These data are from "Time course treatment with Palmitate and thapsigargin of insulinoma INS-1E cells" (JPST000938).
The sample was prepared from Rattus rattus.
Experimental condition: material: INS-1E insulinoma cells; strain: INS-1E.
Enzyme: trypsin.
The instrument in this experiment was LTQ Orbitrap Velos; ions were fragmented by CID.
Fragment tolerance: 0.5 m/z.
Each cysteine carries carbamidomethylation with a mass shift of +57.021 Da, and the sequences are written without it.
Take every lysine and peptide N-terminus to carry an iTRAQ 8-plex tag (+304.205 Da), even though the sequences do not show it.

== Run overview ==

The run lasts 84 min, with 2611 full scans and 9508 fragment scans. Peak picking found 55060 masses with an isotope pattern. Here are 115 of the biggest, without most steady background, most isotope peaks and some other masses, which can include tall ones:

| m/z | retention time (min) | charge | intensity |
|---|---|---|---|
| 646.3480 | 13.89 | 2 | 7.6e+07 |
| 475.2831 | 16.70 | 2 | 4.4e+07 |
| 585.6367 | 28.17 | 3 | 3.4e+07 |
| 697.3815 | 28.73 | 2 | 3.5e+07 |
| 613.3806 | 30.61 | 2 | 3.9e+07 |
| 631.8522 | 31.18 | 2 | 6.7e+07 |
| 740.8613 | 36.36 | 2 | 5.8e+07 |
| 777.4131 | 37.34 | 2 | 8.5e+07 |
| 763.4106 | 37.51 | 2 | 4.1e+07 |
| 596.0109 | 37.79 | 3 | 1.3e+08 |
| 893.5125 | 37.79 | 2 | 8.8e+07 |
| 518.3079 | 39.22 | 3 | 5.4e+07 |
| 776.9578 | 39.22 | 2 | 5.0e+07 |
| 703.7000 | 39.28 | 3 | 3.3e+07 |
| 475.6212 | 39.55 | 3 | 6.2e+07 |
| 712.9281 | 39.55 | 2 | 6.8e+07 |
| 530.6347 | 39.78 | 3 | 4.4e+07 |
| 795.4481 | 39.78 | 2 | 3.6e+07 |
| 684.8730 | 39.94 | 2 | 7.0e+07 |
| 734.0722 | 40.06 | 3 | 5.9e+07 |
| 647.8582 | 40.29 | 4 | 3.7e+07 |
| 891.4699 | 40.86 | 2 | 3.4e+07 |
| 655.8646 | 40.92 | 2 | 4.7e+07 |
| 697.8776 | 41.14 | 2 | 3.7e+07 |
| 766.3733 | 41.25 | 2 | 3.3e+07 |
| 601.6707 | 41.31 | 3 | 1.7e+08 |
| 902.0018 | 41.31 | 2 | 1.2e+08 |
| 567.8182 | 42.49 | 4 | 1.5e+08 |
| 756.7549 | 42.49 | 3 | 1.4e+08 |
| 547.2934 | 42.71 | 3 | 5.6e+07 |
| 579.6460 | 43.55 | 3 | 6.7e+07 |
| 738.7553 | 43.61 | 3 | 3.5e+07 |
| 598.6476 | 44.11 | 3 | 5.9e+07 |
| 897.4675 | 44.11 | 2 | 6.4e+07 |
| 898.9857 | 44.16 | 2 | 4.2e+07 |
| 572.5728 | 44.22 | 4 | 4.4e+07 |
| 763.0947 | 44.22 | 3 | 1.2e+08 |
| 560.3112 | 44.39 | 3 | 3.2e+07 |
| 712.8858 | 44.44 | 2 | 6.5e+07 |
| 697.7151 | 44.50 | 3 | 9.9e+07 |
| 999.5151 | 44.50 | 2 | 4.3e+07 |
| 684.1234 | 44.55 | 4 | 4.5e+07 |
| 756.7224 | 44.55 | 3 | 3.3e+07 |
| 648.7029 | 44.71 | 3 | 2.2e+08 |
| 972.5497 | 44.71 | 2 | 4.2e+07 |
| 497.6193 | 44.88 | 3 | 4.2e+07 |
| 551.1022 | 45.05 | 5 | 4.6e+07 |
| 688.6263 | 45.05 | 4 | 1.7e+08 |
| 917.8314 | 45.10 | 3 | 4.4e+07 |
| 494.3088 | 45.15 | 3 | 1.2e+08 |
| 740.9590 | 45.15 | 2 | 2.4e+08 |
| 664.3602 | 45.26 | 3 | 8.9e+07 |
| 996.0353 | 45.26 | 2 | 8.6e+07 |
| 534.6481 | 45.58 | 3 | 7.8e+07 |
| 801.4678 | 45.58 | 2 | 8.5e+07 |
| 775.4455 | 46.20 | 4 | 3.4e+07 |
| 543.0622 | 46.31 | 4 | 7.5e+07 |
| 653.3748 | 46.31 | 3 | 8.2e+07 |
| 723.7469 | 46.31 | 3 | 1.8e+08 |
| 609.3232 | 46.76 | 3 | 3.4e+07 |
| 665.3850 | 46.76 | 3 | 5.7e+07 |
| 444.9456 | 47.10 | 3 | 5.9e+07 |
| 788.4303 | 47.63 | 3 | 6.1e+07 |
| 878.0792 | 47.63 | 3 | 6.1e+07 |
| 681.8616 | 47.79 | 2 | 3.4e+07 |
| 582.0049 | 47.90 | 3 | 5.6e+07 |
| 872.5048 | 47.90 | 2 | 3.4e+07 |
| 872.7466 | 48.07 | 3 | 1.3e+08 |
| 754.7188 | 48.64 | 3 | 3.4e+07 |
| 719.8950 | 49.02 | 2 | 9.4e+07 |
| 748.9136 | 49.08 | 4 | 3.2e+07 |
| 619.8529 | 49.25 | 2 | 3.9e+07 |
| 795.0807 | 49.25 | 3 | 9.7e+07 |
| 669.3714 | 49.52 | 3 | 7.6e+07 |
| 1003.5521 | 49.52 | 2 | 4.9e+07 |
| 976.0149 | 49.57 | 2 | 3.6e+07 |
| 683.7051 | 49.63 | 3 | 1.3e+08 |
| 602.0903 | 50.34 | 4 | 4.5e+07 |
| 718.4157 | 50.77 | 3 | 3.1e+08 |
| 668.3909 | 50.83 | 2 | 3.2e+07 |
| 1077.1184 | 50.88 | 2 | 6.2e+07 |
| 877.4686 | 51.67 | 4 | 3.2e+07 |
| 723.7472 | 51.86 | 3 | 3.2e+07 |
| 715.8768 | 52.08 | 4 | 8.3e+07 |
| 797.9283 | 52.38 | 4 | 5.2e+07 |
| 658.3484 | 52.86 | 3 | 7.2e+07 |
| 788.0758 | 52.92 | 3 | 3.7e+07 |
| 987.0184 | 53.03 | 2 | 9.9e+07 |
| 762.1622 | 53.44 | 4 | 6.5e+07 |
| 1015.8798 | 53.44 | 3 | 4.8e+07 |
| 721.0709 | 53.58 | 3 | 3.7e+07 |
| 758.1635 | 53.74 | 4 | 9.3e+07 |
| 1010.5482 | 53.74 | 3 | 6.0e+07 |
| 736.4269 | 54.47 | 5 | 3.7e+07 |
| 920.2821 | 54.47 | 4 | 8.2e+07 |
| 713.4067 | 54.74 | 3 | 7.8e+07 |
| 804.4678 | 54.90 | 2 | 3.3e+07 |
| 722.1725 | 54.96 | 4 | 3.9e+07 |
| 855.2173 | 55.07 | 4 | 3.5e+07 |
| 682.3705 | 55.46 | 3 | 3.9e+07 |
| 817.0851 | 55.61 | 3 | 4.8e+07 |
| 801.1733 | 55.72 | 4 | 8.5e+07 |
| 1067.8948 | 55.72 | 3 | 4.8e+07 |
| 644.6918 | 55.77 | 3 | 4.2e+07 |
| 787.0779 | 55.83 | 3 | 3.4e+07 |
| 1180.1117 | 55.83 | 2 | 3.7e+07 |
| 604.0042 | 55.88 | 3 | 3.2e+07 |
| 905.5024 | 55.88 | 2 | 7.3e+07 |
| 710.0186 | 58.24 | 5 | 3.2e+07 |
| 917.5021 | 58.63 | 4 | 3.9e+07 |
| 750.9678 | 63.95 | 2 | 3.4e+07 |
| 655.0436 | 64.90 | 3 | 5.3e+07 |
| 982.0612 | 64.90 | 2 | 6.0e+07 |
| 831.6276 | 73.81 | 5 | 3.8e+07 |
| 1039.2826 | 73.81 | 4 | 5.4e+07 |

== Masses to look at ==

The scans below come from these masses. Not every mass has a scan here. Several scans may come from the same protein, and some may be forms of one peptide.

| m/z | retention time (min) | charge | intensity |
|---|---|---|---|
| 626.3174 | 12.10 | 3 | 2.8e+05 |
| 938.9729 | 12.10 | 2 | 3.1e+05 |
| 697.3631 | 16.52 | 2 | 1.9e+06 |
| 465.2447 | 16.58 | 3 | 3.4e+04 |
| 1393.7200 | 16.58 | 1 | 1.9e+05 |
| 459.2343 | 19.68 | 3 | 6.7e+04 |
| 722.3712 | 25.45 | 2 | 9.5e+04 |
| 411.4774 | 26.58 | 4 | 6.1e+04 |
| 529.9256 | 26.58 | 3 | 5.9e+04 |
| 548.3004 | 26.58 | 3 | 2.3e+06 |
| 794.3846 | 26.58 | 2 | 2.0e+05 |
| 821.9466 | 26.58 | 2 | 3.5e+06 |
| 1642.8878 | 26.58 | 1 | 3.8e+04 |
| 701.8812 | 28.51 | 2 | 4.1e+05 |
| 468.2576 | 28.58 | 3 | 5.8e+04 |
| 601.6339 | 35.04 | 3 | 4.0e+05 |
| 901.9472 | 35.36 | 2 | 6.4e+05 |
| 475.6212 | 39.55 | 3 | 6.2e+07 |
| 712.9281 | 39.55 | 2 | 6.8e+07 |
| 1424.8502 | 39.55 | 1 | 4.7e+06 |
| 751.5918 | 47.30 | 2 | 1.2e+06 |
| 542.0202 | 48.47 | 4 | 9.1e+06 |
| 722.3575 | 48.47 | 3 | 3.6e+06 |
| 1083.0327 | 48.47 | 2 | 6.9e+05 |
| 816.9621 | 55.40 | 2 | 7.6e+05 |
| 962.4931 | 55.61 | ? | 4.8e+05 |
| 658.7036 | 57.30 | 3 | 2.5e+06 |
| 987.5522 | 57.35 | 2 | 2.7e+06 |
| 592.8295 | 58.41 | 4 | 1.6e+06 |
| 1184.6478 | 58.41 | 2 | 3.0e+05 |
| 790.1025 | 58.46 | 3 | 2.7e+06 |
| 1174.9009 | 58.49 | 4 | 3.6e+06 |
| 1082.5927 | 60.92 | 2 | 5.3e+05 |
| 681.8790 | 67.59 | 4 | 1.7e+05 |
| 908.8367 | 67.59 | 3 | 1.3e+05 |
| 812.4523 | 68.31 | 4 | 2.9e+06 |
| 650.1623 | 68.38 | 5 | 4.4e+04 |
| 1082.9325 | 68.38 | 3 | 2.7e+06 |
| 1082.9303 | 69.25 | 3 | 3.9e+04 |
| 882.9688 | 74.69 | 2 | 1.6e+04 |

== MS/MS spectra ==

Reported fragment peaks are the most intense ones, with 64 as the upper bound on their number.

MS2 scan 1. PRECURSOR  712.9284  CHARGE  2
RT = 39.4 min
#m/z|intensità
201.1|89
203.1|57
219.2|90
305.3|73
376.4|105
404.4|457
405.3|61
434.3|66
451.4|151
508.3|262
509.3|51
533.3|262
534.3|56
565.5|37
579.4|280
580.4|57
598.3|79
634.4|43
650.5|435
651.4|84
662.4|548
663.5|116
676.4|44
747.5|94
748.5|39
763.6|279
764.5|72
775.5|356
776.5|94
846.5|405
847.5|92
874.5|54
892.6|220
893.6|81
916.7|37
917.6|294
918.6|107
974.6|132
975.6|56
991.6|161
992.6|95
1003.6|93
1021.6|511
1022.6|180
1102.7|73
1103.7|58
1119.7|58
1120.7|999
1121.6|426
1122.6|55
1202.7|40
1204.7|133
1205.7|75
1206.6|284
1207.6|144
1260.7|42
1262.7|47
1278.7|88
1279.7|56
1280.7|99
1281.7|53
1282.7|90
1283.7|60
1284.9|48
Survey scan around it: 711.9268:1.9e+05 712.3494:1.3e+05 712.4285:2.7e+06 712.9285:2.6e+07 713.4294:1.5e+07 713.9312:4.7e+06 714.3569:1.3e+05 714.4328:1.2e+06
Candidate sequences:
- VEEIAAGK (0.99)
Protein: Large ribosomal subunit protein eL20 (Rpl18a, P62718, Rattus norvegicus)
Fragment annotation: 662.4 = b3; 1021.6 = y7; 404.4 = b1; 650.5 = y4; 846.5 = b5; 775.5 = b4; 917.6 = b6; 579.4 = y3; 763.6 = y5; 508.3 = y2; 533.3 = b2; 892.6 = y6; 1022.6 = y7 isotope; 451.4 = y1; 974.6 = b7; 663.5 = b3 isotope; 918.6 = b6 isotope; 376.4 = a1; 776.5 = b4 isotope; 747.5 = a4; 1003.6 = y7-H2O; 847.5 = b5 isotope; 651.4 = y4 isotope; 893.6 = y6 isotope; 764.5 = y5 isotope; 434.3 = y1-NH3; 405.3 = b1 isotope; 580.4 = y3 isotope; 534.3 = b2 isotope; 975.6 = b7 isotope; 874.5 = y6-H2O; 509.3 = y2 isotope; 634.4 = a3

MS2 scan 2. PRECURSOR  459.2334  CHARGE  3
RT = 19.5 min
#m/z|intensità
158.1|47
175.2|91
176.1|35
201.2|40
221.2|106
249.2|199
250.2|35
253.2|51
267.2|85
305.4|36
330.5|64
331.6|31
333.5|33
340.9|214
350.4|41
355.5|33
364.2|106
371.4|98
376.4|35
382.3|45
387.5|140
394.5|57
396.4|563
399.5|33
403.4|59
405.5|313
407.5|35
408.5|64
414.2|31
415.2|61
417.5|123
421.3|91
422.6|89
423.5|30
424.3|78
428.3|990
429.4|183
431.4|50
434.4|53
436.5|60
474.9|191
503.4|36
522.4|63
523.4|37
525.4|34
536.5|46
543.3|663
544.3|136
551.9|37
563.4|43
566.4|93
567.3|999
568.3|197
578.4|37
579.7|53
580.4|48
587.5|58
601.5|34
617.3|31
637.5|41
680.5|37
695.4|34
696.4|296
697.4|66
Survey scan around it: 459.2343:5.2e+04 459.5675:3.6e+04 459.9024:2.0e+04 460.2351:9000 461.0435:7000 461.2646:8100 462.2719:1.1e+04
Candidate sequences:
- FDEHDGPVR (0.99)
Protein: Coatomer subunit alpha (Copa, G3V6T1, Rattus norvegicus)
Fragment annotation: 567.3 = b2; 428.3 = y4; 543.3 = y5; 396.4 = y7-H2O 2+; 405.5 = y7 2+; 696.4 = b3; 340.9 = y6 2+; 568.3 = b2 isotope; 474.9 = b5 2+; 429.4 = y4 isotope; 544.3 = y5 isotope; 417.5 = b4 2+; 371.4 = y3; 175.2 = y1; 424.3 = a1; 697.4 = b3 isotope; 158.1 = y1-NH3; 680.5 = y6

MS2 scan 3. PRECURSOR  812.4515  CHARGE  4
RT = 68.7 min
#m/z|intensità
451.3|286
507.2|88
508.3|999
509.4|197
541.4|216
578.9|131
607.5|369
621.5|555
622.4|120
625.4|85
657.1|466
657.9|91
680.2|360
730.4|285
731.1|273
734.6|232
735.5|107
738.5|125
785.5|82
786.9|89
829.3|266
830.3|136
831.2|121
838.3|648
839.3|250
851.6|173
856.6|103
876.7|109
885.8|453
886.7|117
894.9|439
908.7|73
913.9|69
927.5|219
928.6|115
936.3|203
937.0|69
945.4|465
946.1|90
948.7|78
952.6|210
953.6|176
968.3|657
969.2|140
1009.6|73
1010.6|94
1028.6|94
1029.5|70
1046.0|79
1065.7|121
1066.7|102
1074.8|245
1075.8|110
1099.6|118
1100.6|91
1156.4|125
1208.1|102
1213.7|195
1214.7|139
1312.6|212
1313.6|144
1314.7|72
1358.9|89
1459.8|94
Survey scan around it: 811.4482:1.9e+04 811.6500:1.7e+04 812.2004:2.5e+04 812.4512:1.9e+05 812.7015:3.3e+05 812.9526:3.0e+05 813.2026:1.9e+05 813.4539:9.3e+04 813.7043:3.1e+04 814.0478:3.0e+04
Candidate sequences:
- YVW[+31.9898]AATAGGVFQSITPAEIDVIIGK (0.85)
- another sequence or form (0.15)
Protein: Profilin-2 (Pfn2, Q9EPC6, Rattus norvegicus)
Fragment annotation: 508.3 = y2; 968.3 = y15 2+; 838.3 = b13 2+; 621.5 = y3; 657.1 = b10 2+; 945.4 = b15 2+; 885.8 = b14-H2O 2+ or y14-H2O 2+; 894.9 = y14 2+ or b14 2+; 607.5 = b9 2+; 680.2 = y10 2+; 451.3 = y1; 730.4 = y11 2+ or b11 2+; 1074.8 = y18 2+; 734.6 = y4; 927.5 = b5; 1312.6 = b10; 509.4 = y2 isotope; 1213.7 = b9; 1313.6 = b10 isotope; 1214.7 = b9 isotope; 622.4 = y3 isotope; 1099.6 = b7; 928.6 = b5 isotope; 735.5 = y4 isotope; 856.6 = b4; 1208.1 = b20 2+; 1010.6 = b6-H2O; 1459.8 = y11 or b11; 1028.6 = b6; 1100.6 = b7 isotope; 786.9 = y12 2+; 1358.9 = y10; 785.5 = b3 or b12-H2O 2+; 1046.0 = y17 2+; 948.7 = y6; 1029.5 = b6 isotope

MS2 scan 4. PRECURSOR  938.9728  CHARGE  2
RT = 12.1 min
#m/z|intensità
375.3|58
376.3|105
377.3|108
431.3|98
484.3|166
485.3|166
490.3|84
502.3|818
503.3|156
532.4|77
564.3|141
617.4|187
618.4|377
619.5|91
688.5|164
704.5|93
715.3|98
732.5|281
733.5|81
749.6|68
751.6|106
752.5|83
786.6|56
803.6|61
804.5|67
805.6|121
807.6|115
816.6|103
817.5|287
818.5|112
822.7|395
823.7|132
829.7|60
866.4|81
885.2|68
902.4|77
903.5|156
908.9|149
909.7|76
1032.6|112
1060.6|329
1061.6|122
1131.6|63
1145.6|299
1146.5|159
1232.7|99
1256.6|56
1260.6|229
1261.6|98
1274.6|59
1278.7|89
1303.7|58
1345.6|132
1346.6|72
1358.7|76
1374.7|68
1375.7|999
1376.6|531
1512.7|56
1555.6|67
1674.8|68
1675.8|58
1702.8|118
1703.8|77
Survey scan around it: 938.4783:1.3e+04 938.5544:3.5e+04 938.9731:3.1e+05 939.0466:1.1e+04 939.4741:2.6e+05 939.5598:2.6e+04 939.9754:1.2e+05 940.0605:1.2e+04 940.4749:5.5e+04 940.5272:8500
Candidate sequences:
- ARAEAQEAEDQQAR (0.99)
Protein: ProSAAS (Pcsk1n, Q9QXU9, Rattus norvegicus)
Fragment annotation: 1375.7 = b10; 502.3 = y4; 1376.6 = b10 isotope; 1060.6 = b7; 1145.6 = y10; 817.5 = y7; 732.5 = b4; 1260.6 = b9; 617.4 = y5; 484.3 = y4-H2O; 688.5 = b10 2+; 1146.5 = y10 isotope; 903.5 = a6; 503.3 = y4 isotope; 564.3 = y10-H2O 2+; 1345.6 = y12; 1061.6 = b7 isotope; 1702.8 = b13; 818.5 = y7 isotope; 1032.6 = a7; 751.6 = y13 2+; 376.3 = b1; 816.6 = b12 2+; 1232.7 = a9; 1261.6 = b9 isotope; 715.3 = b4-NH3; 704.5 = a4; 733.5 = b4 isotope; 532.4 = b2; 1703.8 = b13 isotope; 1358.7 = b10-NH3; 1346.6 = y12 isotope; 1674.8 = a13; 1131.6 = b8; 803.6 = b5; 1274.6 = y11; 786.6 = b5-NH3; 1256.6 = y11-H2O

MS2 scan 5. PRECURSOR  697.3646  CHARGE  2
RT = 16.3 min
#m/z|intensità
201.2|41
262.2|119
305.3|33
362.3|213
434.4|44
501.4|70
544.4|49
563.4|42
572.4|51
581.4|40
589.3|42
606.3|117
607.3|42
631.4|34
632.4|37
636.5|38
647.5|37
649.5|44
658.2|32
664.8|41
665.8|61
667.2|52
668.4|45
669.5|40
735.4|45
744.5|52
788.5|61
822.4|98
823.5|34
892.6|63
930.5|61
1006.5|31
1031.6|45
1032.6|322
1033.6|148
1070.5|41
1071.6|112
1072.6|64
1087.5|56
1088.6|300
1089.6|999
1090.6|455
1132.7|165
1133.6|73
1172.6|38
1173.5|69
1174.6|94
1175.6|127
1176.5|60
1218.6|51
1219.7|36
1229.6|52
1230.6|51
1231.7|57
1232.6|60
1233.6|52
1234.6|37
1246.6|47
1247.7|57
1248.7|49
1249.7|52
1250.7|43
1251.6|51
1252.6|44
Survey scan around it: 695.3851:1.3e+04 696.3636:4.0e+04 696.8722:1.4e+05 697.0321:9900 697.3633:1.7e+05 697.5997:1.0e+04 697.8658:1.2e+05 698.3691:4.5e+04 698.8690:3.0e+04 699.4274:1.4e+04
Candidate sequences:
- GPLSENTESR (0.99)
Protein: Small ribosomal subunit protein uS9m (Mrps9, A6INQ7, Rattus norvegicus)
Fragment annotation: 1032.6 = y9; 362.3 = b1; 1132.7 = b8; 1033.6 = y9 isotope; 262.2 = y2; 606.3 = y5; 822.4 = y7; 1133.6 = b8 isotope; 788.5 = b5; 572.4 = b3; 544.4 = a3; 735.4 = y6; 589.3 = y5-NH3; 607.3 = y5 isotope; 1219.7 = b9; 823.5 = y7 isotope

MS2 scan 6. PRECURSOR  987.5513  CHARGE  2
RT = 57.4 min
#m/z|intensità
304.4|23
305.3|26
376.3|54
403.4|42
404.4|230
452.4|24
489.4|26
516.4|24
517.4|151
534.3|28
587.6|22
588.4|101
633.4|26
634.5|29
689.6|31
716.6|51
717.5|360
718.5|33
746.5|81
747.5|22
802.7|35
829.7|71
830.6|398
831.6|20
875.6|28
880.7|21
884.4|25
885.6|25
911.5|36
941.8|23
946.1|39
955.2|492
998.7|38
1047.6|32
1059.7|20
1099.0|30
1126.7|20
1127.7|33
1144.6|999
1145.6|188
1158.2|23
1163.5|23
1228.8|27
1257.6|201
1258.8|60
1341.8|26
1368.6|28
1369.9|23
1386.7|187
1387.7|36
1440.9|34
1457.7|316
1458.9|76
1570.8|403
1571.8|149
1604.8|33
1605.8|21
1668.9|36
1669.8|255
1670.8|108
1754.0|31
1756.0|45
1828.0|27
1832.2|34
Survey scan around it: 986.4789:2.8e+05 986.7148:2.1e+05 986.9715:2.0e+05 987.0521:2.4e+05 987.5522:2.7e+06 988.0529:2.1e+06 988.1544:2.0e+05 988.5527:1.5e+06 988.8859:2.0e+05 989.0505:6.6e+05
Candidate sequences:
- VLAELPATELVQACR (0.99)
Protein: F-box protein 2 (Fbxo2, A0A8I6A9Y7, Rattus norvegicus)
Fragment annotation: 1144.6 = y10; 1570.8 = y14; 830.6 = b5; 717.5 = b4; 1457.7 = y13; 404.4 = b1; 1257.6 = y11; 1145.6 = y10 isotope; 1386.7 = y12; 517.4 = b2; 1571.8 = y14 isotope; 588.4 = b3; 746.5 = y6; 1458.9 = y13 isotope; 1258.8 = y11 isotope; 376.3 = a1; 998.7 = b7; 1387.7 = y12 isotope; 802.7 = a5; 1440.9 = b11; 718.5 = b4 isotope; 1047.6 = y9; 875.6 = y7; 534.3 = y4; 1228.8 = b9; 633.4 = y5; 1341.8 = b10; 489.4 = a2; 516.4 = y4-H2O; 747.5 = y6 isotope; 831.6 = b5 isotope; 1126.7 = y10-H2O

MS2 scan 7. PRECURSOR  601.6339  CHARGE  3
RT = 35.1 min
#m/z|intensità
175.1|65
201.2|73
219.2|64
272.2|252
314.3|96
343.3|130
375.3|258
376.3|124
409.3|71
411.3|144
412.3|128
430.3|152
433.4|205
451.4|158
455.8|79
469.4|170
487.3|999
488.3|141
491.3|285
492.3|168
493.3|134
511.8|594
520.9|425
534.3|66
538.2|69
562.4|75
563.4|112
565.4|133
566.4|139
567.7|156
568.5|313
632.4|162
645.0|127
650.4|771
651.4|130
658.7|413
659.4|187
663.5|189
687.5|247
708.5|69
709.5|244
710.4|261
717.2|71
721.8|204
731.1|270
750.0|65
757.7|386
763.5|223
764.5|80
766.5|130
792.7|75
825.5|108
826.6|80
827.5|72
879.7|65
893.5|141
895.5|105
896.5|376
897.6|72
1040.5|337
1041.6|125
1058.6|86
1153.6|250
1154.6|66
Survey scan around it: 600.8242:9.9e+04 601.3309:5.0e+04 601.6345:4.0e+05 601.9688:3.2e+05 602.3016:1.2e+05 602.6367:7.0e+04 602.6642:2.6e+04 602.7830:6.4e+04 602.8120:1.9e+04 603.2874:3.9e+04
Candidate sequences:
- QTETEM[+15.9949]LYGSAPR (0.99)
Protein: Protein regulator of cytokinesis 1 (Prc1, A0A8I6APJ5, Rattus norvegicus)
Fragment annotation: 487.3 = y5; 650.4 = y6; 658.7 = b8 2+; 757.7 = b11-H2O 2+; 1040.5 = b6; 568.5 = b7-H2O 2+; 731.1 = b10 2+; 272.2 = y2; 1153.6 = b7; 687.5 = b9 2+; 763.5 = y7; 433.4 = b1; 663.5 = b3; 469.4 = y5-H2O; 632.4 = y6-H2O; 430.3 = y4; 488.3 = y5 isotope; 893.5 = b5; 766.5 = b11 2+; 343.3 = y3; 651.4 = y6 isotope; 1041.6 = b6 isotope; 455.8 = y8 2+; 534.3 = b2; 1154.6 = b7 isotope; 175.1 = y1

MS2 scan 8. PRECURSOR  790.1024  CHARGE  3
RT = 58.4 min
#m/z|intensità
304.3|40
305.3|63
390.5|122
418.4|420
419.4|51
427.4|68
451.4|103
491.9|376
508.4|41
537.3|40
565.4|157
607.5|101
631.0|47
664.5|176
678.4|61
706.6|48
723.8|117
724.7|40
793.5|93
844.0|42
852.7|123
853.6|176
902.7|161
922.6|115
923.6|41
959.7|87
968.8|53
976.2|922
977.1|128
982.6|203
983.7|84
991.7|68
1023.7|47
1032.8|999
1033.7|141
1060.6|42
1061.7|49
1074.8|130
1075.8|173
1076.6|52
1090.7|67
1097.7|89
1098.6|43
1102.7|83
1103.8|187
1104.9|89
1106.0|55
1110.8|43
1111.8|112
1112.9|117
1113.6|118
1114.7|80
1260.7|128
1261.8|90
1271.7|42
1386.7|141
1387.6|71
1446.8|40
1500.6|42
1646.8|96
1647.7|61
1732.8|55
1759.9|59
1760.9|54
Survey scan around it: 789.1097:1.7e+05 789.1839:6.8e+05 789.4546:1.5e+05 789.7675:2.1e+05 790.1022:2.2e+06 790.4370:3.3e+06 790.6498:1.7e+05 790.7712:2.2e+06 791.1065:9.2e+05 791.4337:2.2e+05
Candidate sequences:
- IFVEESVYDEFVRK (0.99)
Protein: Aldehyde dehydrogenase 1A1 (Aldh1a1, P51647, Rattus norvegicus)
Fragment annotation: 976.2 = y13 2+; 418.4 = b1; 491.9 = y5 2+; 982.6 = y5; 664.5 = b3; 853.6 = y4; 902.7 = y12 2+; 565.4 = b2; 1386.7 = b9; 1260.7 = y7; 852.7 = y11 2+; 390.5 = a1; 723.8 = y9 2+; 922.6 = b5; 451.4 = y1; 607.5 = y2; 793.5 = b4; 1261.8 = y7 isotope; 1097.7 = y6; 959.7 = b13 2+; 983.7 = y5 isotope; 1387.6 = b9 isotope; 427.4 = y4 2+; 991.7 = b6-H2O; 1090.7 = b7-H2O; 419.4 = b1 isotope; 706.6 = y3; 631.0 = y7 2+; 1098.6 = y6 isotope; 844.0 = y11-H2O 2+; 1271.7 = b8; 923.6 = b5 isotope; 304.3 = y2 2+; 537.3 = a2; 1446.8 = y9

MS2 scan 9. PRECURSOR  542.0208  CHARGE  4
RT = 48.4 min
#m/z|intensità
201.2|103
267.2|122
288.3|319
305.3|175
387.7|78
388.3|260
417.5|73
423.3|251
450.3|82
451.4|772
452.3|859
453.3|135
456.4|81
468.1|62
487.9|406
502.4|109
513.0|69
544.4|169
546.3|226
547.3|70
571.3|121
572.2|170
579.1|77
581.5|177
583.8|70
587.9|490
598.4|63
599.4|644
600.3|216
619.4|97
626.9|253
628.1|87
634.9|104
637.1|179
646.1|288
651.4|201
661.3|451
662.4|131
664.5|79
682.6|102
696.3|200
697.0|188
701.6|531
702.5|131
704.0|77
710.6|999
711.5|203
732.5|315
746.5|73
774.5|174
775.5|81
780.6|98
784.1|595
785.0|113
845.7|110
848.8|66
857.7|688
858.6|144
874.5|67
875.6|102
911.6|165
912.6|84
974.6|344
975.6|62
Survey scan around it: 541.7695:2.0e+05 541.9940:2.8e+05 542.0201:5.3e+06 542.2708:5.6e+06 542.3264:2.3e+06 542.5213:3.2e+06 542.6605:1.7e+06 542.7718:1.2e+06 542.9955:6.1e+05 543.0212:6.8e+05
Candidate sequences:
- M[+15.9949]FFEEHLHLDEEIR (0.99)
Protein: Acireductone dioxygenase (Adi1, Q562C9, Rattus norvegicus)
Fragment annotation: 710.6 = y11 2+; 452.3 = b1; 857.7 = y13 2+; 599.4 = b2; 784.1 = y12 2+; 661.3 = y5; 288.3 = y2; 646.1 = y10 2+; 626.9 = b12 3+; 546.3 = y4; 600.3 = b2 isotope; 696.3 = b8 2+; 637.1 = y10-H2O 2+; 581.5 = y9 2+; 774.5 = y6; 911.6 = y7; 453.3 = b1 isotope; 662.4 = y5 isotope; 571.3 = a2 or b6 2+; 912.6 = y7 isotope; 456.4 = y7 2+; 775.5 = y6 isotope; 387.7 = y6 2+; 746.5 = b3; 417.5 = y3; 547.3 = y4 isotope; 513.0 = y8 2+

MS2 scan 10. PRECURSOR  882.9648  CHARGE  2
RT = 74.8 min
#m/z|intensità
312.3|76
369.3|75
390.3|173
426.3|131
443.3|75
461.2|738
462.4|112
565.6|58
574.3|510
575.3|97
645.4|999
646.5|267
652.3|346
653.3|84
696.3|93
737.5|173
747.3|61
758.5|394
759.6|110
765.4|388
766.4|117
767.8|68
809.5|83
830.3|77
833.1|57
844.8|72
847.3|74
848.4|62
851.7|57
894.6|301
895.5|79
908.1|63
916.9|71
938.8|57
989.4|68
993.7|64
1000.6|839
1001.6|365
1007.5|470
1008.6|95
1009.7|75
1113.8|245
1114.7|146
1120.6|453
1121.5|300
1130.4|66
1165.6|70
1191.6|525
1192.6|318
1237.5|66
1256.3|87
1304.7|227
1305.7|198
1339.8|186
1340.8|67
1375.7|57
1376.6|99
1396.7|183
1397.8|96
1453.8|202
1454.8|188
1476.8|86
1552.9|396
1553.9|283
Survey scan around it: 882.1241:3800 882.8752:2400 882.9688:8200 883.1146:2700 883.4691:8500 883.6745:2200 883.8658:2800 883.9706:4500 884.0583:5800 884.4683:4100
Candidate sequences: unknown

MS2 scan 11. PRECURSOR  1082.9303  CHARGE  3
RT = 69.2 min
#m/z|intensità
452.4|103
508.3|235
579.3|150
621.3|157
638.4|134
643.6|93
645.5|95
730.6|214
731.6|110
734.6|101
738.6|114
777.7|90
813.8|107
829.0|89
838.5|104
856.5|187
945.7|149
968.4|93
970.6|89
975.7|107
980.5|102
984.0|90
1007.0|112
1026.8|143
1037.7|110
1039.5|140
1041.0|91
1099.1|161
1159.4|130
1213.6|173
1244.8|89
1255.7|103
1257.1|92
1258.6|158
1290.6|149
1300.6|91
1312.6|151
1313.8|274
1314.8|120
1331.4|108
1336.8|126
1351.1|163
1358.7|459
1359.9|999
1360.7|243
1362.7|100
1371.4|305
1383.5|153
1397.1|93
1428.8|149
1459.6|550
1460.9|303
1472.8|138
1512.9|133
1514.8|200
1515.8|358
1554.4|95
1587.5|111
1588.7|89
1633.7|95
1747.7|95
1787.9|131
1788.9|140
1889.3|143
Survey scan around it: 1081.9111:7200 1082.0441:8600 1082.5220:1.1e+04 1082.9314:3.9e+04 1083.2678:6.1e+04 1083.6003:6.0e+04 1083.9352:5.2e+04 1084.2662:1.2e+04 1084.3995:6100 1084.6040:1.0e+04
Candidate sequences:
- YVW[+31.9898]AATAGGVFQSITPAEIDVIIGK (0.35)
- another sequence or form (0.65)
Protein: Profilin-2 (Pfn2, Q9EPC6, Rattus norvegicus), if the peptide is right
Fragment annotation: 1459.6 = b11 or y11; 1358.7 = y10; 1313.8 = b22 2+; 508.3 = y2; 730.6 = y11 2+ or b11 2+; 856.5 = b4; 1213.6 = b9; 621.3 = y3; 1312.6 = b10; 1787.9 = b14 or y14; 734.6 = y4; 968.4 = y15 2+; 1257.1 = b21 2+; 829.0 = b13-H2O 2+

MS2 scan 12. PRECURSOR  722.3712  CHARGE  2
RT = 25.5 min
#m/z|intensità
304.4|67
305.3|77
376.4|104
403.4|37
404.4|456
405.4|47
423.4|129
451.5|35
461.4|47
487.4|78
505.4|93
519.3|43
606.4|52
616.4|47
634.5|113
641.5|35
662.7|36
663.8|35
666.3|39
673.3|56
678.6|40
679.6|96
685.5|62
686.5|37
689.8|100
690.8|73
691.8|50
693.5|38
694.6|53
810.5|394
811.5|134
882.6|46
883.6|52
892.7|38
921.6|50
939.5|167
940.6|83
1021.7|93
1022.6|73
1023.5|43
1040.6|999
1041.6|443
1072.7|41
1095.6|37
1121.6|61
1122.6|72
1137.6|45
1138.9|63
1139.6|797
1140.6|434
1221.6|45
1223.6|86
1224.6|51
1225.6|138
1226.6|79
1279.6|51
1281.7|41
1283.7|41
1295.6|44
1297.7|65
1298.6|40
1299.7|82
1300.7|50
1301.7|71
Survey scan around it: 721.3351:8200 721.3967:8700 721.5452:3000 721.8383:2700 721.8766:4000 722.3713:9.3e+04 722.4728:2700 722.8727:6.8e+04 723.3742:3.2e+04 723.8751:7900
Candidate sequences:
- VTESGNETFR (0.99)
Protein: Cathepsin F (Ctsf, Q499S6, Rattus norvegicus)
Fragment annotation: 1040.6 = y9; 404.4 = b1; 1041.6 = y9 isotope; 810.5 = y7; 939.5 = y8; 811.5 = y7 isotope; 423.4 = y3; 634.5 = b3; 376.4 = a1; 505.4 = b2; 1021.7 = b7; 940.6 = y8 isotope; 487.4 = b2-H2O; 305.3 = y2-NH3; 1122.6 = b8; 304.4 = y2-H2O; 606.4 = a3; 921.6 = y8-H2O; 616.4 = b3-H2O; 666.3 = y5; 693.5 = a4; 892.7 = b6

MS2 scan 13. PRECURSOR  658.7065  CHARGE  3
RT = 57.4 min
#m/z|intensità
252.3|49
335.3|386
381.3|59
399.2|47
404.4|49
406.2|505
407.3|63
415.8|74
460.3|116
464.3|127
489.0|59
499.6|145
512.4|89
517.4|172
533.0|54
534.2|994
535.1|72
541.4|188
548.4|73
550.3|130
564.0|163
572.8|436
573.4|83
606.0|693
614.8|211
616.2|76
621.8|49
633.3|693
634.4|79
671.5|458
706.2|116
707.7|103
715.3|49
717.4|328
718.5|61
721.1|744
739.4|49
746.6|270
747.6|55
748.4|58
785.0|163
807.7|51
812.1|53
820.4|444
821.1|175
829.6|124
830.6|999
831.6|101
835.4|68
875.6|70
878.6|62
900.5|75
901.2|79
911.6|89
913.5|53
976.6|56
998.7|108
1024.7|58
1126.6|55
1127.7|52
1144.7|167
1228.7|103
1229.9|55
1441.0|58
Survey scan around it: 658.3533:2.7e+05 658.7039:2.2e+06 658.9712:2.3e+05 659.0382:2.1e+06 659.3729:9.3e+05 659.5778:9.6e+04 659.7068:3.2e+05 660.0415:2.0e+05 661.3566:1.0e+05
Same neutral mass as scan 6, at another charge and at about the same time. Recurring here: that scan's b7, b9, b11, y4, y5, y6, y7 and y10.
Candidate sequences:
- VLAELPATELVQACR (0.99)
Protein: F-box protein 2 (Fbxo2, A0A8I6A9Y7, Rattus norvegicus)
Fragment annotation: 830.6 = b5; 534.2 = y4; 721.1 = b11 2+; 606.0 = b9-H2O 2+; 633.3 = y5; 406.2 = y3; 671.5 = b10 2+; 820.4 = b13 2+; 572.8 = y10 2+; 335.3 = y2; 717.4 = b4; 746.6 = y6; 614.8 = b9 2+; 541.4 = b8-H2O 2+; 517.4 = b2; 1144.7 = y10; 785.0 = b12 2+; 564.0 = y10-H2O 2+; 499.6 = b2-H2O or b7 2+; 550.3 = b8 2+; 464.3 = b6 2+; 998.7 = b7; 1228.7 = b9; 831.6 = b5 isotope; 634.4 = y5 isotope; 900.5 = b14 2+; 535.1 = y4 isotope; 875.6 = y7; 407.3 = y3 isotope; 718.5 = b4 isotope; 489.0 = y8 2+; 1441.0 = b11; 976.6 = y8; 747.6 = y6 isotope; 1126.6 = y10-H2O; 1229.9 = b9 isotope; 404.4 = b1

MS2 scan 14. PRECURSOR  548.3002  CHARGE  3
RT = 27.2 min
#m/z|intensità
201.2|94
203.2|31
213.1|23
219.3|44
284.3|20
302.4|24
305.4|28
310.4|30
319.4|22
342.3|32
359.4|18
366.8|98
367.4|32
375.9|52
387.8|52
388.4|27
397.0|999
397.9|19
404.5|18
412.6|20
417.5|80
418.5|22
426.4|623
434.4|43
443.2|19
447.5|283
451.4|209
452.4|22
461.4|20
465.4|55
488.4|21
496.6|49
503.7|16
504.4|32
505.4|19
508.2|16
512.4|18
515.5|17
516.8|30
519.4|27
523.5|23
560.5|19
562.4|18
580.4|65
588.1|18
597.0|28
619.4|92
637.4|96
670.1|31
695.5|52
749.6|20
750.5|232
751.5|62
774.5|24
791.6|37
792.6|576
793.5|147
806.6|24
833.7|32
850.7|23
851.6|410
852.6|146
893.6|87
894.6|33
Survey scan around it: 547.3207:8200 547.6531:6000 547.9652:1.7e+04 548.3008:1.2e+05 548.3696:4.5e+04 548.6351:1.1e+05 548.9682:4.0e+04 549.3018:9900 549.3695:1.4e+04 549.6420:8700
Candidate sequences:
- CATITPDEK (0.99)
Protein: Isocitrate dehydrogenase [NADP] cytoplasmic (Idh1, P41562, Rattus norvegicus)
Fragment annotation: 397.0 = y4 2+; 426.4 = b5 2+; 792.6 = y4; 851.6 = b5; 447.5 = y5 2+; 750.5 = b4; 451.4 = y1; 793.5 = y4 isotope; 852.6 = b5 isotope; 366.8 = b4-H2O 2+; 637.4 = b3; 619.4 = b3-H2O; 893.6 = y5; 417.5 = b5-H2O 2+; 580.4 = y2; 751.5 = b4 isotope; 465.4 = b1; 695.5 = y3; 375.9 = b4 2+; 434.4 = y1-NH3; 894.6 = y5 isotope; 597.0 = b8 2+; 774.5 = y4-H2O; 452.4 = y1 isotope

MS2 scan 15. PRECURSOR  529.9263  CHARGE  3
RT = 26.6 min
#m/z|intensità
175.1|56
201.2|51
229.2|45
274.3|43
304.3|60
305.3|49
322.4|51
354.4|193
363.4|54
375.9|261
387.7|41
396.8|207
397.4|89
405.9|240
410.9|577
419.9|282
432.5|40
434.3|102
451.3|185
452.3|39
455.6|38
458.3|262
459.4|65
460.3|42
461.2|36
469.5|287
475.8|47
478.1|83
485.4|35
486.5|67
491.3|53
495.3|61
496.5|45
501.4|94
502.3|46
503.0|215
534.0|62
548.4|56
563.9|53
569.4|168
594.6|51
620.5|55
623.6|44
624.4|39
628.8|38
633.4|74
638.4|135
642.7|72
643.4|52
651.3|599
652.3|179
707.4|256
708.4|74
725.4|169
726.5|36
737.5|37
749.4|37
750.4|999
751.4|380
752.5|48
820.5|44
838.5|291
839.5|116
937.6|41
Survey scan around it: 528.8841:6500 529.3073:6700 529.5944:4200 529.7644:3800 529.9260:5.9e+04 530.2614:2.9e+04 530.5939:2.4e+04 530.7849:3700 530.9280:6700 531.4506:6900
Candidate sequences:
- EGM[+15.9949]SIVEAM[+15.9949]ER (0.99)
Protein: Peptidyl-prolyl cis-trans isomerase A (Ppia, P10111, Rattus norvegicus)
Fragment annotation: 750.4 = y6; 651.3 = y5; 410.9 = b5-H2O 2+; 751.4 = y6 isotope; 838.5 = b5; 469.5 = b6 2+; 419.9 = b5 2+; 375.9 = y6 2+; 707.4 = b4-H2O or b10 2+; 451.3 = y3; 652.3 = y5 isotope; 725.4 = b4; 638.4 = b3; 839.5 = b5 isotope; 434.3 = b1; 534.0 = b7 2+; 304.3 = y2; 175.1 = y1; 491.3 = b2; 475.8 = y8 2+; 820.5 = b5-H2O; 937.6 = b6; 432.5 = y7 2+; 452.3 = y3 isotope; 726.5 = b4 isotope

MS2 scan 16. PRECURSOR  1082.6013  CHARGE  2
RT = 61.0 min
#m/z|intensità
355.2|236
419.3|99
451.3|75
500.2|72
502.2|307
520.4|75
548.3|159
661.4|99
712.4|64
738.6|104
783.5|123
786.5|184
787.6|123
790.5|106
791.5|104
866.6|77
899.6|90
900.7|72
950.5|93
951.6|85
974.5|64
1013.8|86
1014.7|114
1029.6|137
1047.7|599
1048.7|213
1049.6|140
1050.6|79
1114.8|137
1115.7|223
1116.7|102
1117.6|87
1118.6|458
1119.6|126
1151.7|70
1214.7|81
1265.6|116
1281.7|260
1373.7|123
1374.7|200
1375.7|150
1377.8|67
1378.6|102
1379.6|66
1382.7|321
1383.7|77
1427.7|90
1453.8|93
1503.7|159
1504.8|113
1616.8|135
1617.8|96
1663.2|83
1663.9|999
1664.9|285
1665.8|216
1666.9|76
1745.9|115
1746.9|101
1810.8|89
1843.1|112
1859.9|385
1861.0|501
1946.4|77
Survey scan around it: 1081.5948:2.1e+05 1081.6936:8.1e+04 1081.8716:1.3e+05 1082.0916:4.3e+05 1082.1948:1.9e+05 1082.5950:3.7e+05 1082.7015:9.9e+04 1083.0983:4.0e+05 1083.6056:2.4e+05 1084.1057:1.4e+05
Candidate sequences:
- NELECVTN[+0.9840]ISLANIIR (0.80)
- another sequence or form (0.20)
Protein: Actin-binding protein WASF1 (Wasf1, Q5BJU7, Rattus norvegicus), if the peptide is right
Fragment annotation: 1861.0 = b14-NH3 isotope; 1859.9 = b14-NH3; 1115.7 = y10; 1374.7 = y12; 786.5 = y7; 1503.7 = y13; 548.3 = b2; 1375.7 = y12 isotope; 1616.8 = y14; 1265.6 = b8; 1745.9 = y15; 1014.7 = y9; 1504.8 = y13 isotope; 790.5 = b4; 1116.7 = y10 isotope; 1378.6 = b9; 1746.9 = y15 isotope; 419.3 = b1; 661.4 = b3; 1617.8 = y14 isotope; 950.5 = b5; 899.6 = y8; 1214.7 = y11; 520.4 = a2; 1379.6 = b9 isotope

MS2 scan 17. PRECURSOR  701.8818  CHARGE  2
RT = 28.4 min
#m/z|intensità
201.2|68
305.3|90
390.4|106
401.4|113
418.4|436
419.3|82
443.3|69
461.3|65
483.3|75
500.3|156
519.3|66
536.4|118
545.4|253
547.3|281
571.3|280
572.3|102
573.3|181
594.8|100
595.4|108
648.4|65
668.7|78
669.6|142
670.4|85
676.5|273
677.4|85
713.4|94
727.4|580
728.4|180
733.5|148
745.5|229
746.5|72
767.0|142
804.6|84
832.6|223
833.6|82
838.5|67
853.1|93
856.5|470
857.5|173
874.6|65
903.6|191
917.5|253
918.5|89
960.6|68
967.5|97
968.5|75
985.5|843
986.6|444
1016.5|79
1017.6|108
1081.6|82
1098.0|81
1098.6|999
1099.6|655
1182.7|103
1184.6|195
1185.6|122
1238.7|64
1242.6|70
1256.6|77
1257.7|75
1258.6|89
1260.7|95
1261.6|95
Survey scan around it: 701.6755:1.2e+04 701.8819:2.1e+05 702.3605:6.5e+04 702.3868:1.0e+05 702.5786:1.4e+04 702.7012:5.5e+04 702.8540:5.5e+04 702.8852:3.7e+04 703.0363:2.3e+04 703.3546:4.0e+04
Candidate sequences:
- LEEGVAGGPNR (0.99)
Protein: Transcription factor 25 (Tcf25, D3ZC46, Rattus norvegicus)
Fragment annotation: 985.5 = y10; 727.4 = y8; 856.5 = y9; 986.6 = y10 isotope; 418.4 = b1; 547.3 = b2; 571.3 = y6; 676.5 = b3; 832.6 = b5; 903.6 = b6; 728.4 = y8 isotope; 857.5 = y9 isotope; 500.3 = y5; 733.5 = b4; 1017.6 = b8; 390.4 = a1; 572.3 = y6 isotope; 967.5 = y10-H2O; 670.4 = y7; 677.4 = b3 isotope; 804.6 = a5; 419.3 = b1 isotope; 833.6 = b5 isotope; 483.3 = y5-NH3; 443.3 = y4; 960.6 = b7; 838.5 = y9-H2O; 519.3 = a2; 648.4 = a3

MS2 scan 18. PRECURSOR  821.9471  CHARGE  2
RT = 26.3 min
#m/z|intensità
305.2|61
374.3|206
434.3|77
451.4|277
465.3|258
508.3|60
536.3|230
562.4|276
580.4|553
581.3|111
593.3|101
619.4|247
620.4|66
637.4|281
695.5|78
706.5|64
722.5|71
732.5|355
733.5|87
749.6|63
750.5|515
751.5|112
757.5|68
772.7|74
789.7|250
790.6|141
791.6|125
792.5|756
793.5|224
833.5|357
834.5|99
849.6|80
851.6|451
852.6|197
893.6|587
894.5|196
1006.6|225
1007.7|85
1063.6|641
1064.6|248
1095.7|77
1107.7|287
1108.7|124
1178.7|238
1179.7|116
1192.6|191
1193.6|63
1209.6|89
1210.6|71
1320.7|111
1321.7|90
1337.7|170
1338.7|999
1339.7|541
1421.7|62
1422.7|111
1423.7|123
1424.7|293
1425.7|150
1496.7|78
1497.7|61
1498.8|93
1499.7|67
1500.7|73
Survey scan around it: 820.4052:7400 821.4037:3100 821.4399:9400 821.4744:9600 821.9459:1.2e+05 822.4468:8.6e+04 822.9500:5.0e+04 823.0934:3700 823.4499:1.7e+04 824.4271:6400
Same neutral mass as scan 14, in a different charge state. The peaks in common include that scan's b3, b4, b5, y1, y2, y3, y4 and y5.
Candidate sequences:
- CATITPDEK (0.99)
Protein: Isocitrate dehydrogenase [NADP] cytoplasmic (Idh1, P41562, Rattus norvegicus)
Fragment annotation: 792.5 = y4; 1063.6 = b7; 893.6 = y5; 580.4 = y2; 750.5 = b4; 851.6 = b5; 833.5 = b5-H2O; 732.5 = b4-H2O; 1107.7 = y7; 637.4 = b3; 451.4 = y1; 562.4 = y2-H2O; 465.3 = b1; 1064.6 = b7 isotope; 619.4 = b3-H2O; 1178.7 = y8; 536.3 = b2; 1006.6 = y6; 793.5 = y4 isotope; 852.6 = b5 isotope; 894.5 = y5 isotope; 1192.6 = b8; 1108.7 = y7 isotope; 1179.7 = y8 isotope; 751.5 = b4 isotope; 581.3 = y2 isotope; 834.5 = b5-H2O isotope; 733.5 = b4-H2O isotope; 1007.7 = y6 isotope; 695.5 = y3; 434.3 = y1-NH3; 722.5 = a4; 1193.6 = b8 isotope; 508.3 = a2

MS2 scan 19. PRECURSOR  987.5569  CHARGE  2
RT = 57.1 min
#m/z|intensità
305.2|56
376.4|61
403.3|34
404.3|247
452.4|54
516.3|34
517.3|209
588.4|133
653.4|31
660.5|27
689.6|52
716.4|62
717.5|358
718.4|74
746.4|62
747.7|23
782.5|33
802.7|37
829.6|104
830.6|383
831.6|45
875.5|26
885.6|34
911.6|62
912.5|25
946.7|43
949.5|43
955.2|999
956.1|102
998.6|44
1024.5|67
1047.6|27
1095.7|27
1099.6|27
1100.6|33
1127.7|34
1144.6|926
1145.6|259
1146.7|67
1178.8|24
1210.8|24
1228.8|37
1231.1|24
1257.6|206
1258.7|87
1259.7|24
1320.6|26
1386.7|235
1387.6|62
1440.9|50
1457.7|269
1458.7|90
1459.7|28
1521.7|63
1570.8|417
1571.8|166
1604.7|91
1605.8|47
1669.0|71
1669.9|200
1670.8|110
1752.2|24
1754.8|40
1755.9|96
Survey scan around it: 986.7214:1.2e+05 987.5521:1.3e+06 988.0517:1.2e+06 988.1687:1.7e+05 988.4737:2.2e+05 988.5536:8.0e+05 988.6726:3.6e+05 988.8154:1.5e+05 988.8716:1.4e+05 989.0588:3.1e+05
The same neutral mass as scan 13, in a different charge state and at about the same time. The peaks in common include scan 13's b4, b5, b7, b9, b11, y6, y7 and y10.
Candidate sequences:
- VLAELPATELVQACR (0.90)
Protein: F-box protein 2 (Fbxo2, A0A8I6A9Y7, Rattus norvegicus)
Fragment annotation: 1144.6 = y10; 1570.8 = y14; 830.6 = b5; 717.5 = b4; 1457.7 = y13; 1145.6 = y10 isotope; 404.3 = b1; 1386.7 = y12; 517.3 = b2; 1257.6 = y11; 1571.8 = y14 isotope; 588.4 = b3; 1458.7 = y13 isotope; 1258.7 = y11 isotope; 718.4 = b4 isotope; 1387.6 = y12 isotope; 746.4 = y6; 376.4 = a1; 689.6 = a4; 1440.9 = b11; 831.6 = b5 isotope; 998.6 = b7; 802.7 = a5; 1228.8 = b9; 516.3 = y4-H2O; 1099.6 = b8; 1047.6 = y9; 875.5 = y7; 1210.8 = b9-H2O

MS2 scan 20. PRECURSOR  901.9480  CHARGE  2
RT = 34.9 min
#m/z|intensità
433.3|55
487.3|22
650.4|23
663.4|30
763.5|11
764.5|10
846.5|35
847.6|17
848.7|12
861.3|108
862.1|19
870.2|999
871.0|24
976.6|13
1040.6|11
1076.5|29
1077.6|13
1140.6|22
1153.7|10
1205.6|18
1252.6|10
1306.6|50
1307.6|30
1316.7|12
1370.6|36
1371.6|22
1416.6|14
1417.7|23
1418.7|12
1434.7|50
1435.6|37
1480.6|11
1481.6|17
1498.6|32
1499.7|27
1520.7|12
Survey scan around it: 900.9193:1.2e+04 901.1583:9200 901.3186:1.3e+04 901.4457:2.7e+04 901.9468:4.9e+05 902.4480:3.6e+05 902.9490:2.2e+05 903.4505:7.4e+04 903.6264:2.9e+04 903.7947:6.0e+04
The same neutral mass as scan 7, at another charge and at about the same time. Shared peaks include that scan's b1, b3, b6, b7, y5 and y6.
Candidate sequences:
- QTETEM[+15.9949]LYGSAPR (0.90)
Protein: Protein regulator of cytokinesis 1 (Prc1, A0A8I6APJ5, Rattus norvegicus)
Fragment annotation: 433.3 = b1; 1370.6 = y12; 663.4 = b3; 650.4 = y6; 487.3 = y5; 1371.6 = y12 isotope; 1140.6 = y10; 1316.7 = b8; 1040.6 = b6; 1153.7 = b7

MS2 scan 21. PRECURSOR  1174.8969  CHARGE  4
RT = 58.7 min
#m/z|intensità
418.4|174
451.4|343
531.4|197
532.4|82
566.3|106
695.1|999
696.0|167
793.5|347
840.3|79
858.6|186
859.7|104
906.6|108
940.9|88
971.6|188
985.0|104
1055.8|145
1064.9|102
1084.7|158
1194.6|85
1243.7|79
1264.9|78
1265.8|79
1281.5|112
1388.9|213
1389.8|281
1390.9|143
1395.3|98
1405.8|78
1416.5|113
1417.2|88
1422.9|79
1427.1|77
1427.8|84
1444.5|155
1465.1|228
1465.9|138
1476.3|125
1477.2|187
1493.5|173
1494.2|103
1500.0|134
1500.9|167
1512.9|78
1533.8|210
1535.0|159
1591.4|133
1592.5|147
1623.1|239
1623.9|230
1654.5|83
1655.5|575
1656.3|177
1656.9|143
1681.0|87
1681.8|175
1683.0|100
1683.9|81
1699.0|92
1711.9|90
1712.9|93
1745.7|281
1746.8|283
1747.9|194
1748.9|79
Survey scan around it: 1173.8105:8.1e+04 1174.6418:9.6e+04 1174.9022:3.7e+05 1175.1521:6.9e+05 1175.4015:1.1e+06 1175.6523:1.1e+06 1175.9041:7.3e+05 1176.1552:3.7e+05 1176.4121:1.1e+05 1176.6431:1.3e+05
Candidate sequences:
- ILPNKVDPLVSLM[+31.9898]MVEKVPDSTYEM[+15.9949]IGGLDK (0.15)
- ILPNKVDPLVSLMM[+31.9898]VEKVPDSTYEM[+15.9949]IGGLDK (0.15)
- another sequence or form (0.70)
Localization is not certain.
Protein: 26S proteasome regulatory subunit 8 (Psmc5, P62198, Rattus norvegicus), if the peptide is right
Fragment annotation (first sequence): 695.1 = b7 2+; 793.5 = y5; 451.4 = y1; 1388.9 = b7; 1533.8 = y11; 531.4 = b2; 971.6 = y20 3+; 418.4 = b1; 1535.0 = y11 isotope; 1476.3 = b18 2+; 906.6 = y6; 566.3 = y2; 985.0 = b18 3+; 1681.0 = b10-NH3; 532.4 = b2 isotope

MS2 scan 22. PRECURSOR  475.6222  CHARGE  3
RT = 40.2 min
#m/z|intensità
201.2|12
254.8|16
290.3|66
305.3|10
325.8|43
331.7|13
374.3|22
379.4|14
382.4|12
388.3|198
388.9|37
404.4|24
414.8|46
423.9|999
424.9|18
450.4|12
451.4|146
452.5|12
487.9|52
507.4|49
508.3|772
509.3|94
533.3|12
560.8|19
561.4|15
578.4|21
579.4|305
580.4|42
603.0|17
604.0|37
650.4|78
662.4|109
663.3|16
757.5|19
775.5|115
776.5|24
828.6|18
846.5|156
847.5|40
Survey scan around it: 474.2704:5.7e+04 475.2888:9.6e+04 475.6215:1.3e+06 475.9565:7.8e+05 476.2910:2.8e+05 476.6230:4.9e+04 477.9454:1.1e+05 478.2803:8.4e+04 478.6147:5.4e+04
Same neutral mass as scan 1, in a different charge state. Shared peaks include scan 1's b1, b3, b4, b5, y1, y2, y3 and y4.
Candidate sequences:
- VEEIAAGK (0.99)
Protein: Large ribosomal subunit protein eL20 (Rpl18a, P62718, Rattus norvegicus)
Fragment annotation: 423.9 = b5 2+; 508.3 = y2; 579.4 = y3; 388.3 = b4 2+; 846.5 = b5; 451.4 = y1; 775.5 = b4; 662.4 = b3; 509.3 = y2 isotope; 650.4 = y4; 290.3 = y3 2+; 487.9 = b7 2+; 414.8 = b5-H2O 2+; 325.8 = y4 2+; 580.4 = y3 isotope; 847.5 = b5 isotope; 776.5 = b4 isotope; 404.4 = b1; 663.3 = b3 isotope; 452.5 = y1 isotope

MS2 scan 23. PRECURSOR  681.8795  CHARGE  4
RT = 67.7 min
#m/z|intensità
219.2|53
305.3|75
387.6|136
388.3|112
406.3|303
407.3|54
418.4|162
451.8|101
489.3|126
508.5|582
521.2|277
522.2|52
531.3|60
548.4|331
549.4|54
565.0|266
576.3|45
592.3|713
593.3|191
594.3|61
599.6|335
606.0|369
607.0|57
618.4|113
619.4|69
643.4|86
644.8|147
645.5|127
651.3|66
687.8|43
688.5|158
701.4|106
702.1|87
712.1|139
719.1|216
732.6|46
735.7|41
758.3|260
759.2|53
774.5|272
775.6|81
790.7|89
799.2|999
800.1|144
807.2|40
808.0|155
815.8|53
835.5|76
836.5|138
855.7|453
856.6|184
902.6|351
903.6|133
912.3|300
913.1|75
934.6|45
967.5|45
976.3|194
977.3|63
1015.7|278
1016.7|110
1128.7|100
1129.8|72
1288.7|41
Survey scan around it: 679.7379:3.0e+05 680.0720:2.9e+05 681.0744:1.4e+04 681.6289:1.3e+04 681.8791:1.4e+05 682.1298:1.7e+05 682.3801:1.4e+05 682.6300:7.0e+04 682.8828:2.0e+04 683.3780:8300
Candidate sequences:
- LAEGVQLLCLIDKAADACR (0.99)
Protein: WD repeat domain 11 (Wdr11, A0A8I6ACB1, Rattus norvegicus)
Fragment annotation: 799.2 = y11 2+; 592.3 = y5; 508.5 = b7 2+; 855.7 = y12 2+; 606.0 = y8 2+; 902.6 = b6; 548.4 = y7 2+; 406.3 = y3; 912.3 = y13 2+; 1015.7 = b7; 521.2 = y4; 774.5 = b5; 565.0 = b8 2+ or y12-H2O 3+; 758.3 = b11 2+; 719.1 = y10 2+; 976.3 = y14 2+; 593.3 = y5 isotope; 418.4 = b1; 644.8 = b9 2+; 903.6 = b6 isotope; 489.3 = b2; 618.4 = b3; 1016.7 = b7 isotope; 701.4 = b10 2+; 1128.7 = b8; 775.6 = b5 isotope; 1129.8 = b8 isotope; 651.3 = y14 3+; 407.3 = y3 isotope; 815.8 = b12 2+; 522.2 = y4 isotope; 1288.7 = b9

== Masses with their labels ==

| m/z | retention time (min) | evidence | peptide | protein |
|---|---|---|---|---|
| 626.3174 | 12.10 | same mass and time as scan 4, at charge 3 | ARAEAQEAEDQQAR | Pcsk1n |
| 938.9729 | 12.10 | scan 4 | ARAEAQEAEDQQAR | Pcsk1n |
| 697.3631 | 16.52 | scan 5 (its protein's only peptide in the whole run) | GPLSENTESR | Mrps9 (rests on one peptide) |
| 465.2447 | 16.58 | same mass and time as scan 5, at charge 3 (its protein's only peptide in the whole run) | GPLSENTESR | Mrps9 (rests on one peptide) |
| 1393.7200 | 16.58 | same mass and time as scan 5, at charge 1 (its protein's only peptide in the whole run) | GPLSENTESR | Mrps9 (rests on one peptide) |
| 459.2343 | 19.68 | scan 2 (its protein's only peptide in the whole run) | FDEHDGPVR | Copa (rests on one peptide) |
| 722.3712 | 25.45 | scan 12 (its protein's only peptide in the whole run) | VTESGNETFR | Ctsf (rests on one peptide) |
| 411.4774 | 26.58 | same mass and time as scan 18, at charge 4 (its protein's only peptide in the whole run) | CATITPDEK | Idh1 (rests on one peptide) |
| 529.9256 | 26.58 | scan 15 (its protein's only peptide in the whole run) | EGM[+15.9949]SIVEAM[+15.9949]ER | Ppia (rests on one peptide) |
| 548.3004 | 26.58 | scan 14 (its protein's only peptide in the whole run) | CATITPDEK | Idh1 (rests on one peptide) |
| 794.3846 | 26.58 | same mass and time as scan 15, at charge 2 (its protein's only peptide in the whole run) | EGM[+15.9949]SIVEAM[+15.9949]ER | Ppia (rests on one peptide) |
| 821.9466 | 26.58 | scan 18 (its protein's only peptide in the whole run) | CATITPDEK | Idh1 (rests on one peptide) |
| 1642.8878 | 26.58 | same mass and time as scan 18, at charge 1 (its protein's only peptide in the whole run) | CATITPDEK | Idh1 (rests on one peptide) |
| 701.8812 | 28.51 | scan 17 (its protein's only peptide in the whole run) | LEEGVAGGPNR | Tcf25 (rests on one peptide) |
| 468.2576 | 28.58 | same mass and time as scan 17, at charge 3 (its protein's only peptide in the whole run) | LEEGVAGGPNR | Tcf25 (rests on one peptide) |
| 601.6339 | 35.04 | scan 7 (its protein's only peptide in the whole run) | QTETEM[+15.9949]LYGSAPR | Prc1 (rests on one peptide) |
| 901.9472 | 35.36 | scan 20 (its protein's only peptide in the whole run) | QTETEM[+15.9949]LYGSAPR | Prc1 (rests on one peptide) |
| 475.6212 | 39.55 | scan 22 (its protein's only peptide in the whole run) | VEEIAAGK | Rpl18a (rests on one peptide) |
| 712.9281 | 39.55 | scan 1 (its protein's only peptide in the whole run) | VEEIAAGK | Rpl18a (rests on one peptide) |
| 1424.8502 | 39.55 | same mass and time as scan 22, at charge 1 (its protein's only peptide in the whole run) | VEEIAAGK | Rpl18a (rests on one peptide) |
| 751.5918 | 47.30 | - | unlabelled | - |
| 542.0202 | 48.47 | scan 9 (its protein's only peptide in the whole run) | M[+15.9949]FFEEHLHLDEEIR | Adi1 (rests on one peptide) |
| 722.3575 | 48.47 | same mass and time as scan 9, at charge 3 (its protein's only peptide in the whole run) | M[+15.9949]FFEEHLHLDEEIR | Adi1 (rests on one peptide) |
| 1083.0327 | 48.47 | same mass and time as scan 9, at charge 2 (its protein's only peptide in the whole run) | M[+15.9949]FFEEHLHLDEEIR | Adi1 (rests on one peptide) |
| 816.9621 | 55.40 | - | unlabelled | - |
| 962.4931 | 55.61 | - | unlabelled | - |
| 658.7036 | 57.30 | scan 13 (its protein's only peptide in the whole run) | VLAELPATELVQACR | Fbxo2 (rests on one peptide) |
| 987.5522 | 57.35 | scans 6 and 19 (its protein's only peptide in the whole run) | VLAELPATELVQACR | Fbxo2 (rests on one peptide) |
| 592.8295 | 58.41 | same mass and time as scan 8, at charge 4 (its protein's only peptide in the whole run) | IFVEESVYDEFVRK | Aldh1a1 (rests on one peptide) |
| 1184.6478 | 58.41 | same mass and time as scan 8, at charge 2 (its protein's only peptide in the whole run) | IFVEESVYDEFVRK | Aldh1a1 (rests on one peptide) |
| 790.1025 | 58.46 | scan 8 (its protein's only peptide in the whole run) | IFVEESVYDEFVRK | Aldh1a1 (rests on one peptide) |
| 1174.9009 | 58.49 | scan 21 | ILPNKVDPLVSLM[+31.9898]MVEKVPDSTYEM[+15.9949]IGGLDK (only a guess) | Psmc5, if the peptide is right |
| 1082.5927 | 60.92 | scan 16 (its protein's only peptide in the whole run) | NELECVTN[+0.9840]ISLANIIR (uncertain) | Wasf1, if the peptide is right (rests on one peptide) |
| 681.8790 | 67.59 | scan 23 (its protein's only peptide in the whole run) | LAEGVQLLCLIDKAADACR | Wdr11 (rests on one peptide) |
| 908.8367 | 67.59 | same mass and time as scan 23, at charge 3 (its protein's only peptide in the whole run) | LAEGVQLLCLIDKAADACR | Wdr11 (rests on one peptide) |
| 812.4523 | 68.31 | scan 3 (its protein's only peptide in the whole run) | YVW[+31.9898]AATAGGVFQSITPAEIDVIIGK | Pfn2 (rests on one peptide) |
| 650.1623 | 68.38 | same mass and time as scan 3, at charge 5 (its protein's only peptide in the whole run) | YVW[+31.9898]AATAGGVFQSITPAEIDVIIGK | Pfn2 (rests on one peptide) |
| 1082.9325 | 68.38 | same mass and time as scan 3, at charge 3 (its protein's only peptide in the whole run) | YVW[+31.9898]AATAGGVFQSITPAEIDVIIGK | Pfn2 (rests on one peptide) |
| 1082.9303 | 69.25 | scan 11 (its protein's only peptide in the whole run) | YVW[+31.9898]AATAGGVFQSITPAEIDVIIGK (only a guess) | Pfn2, if the peptide is right (rests on one peptide) |
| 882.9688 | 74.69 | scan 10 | unlabelled | - |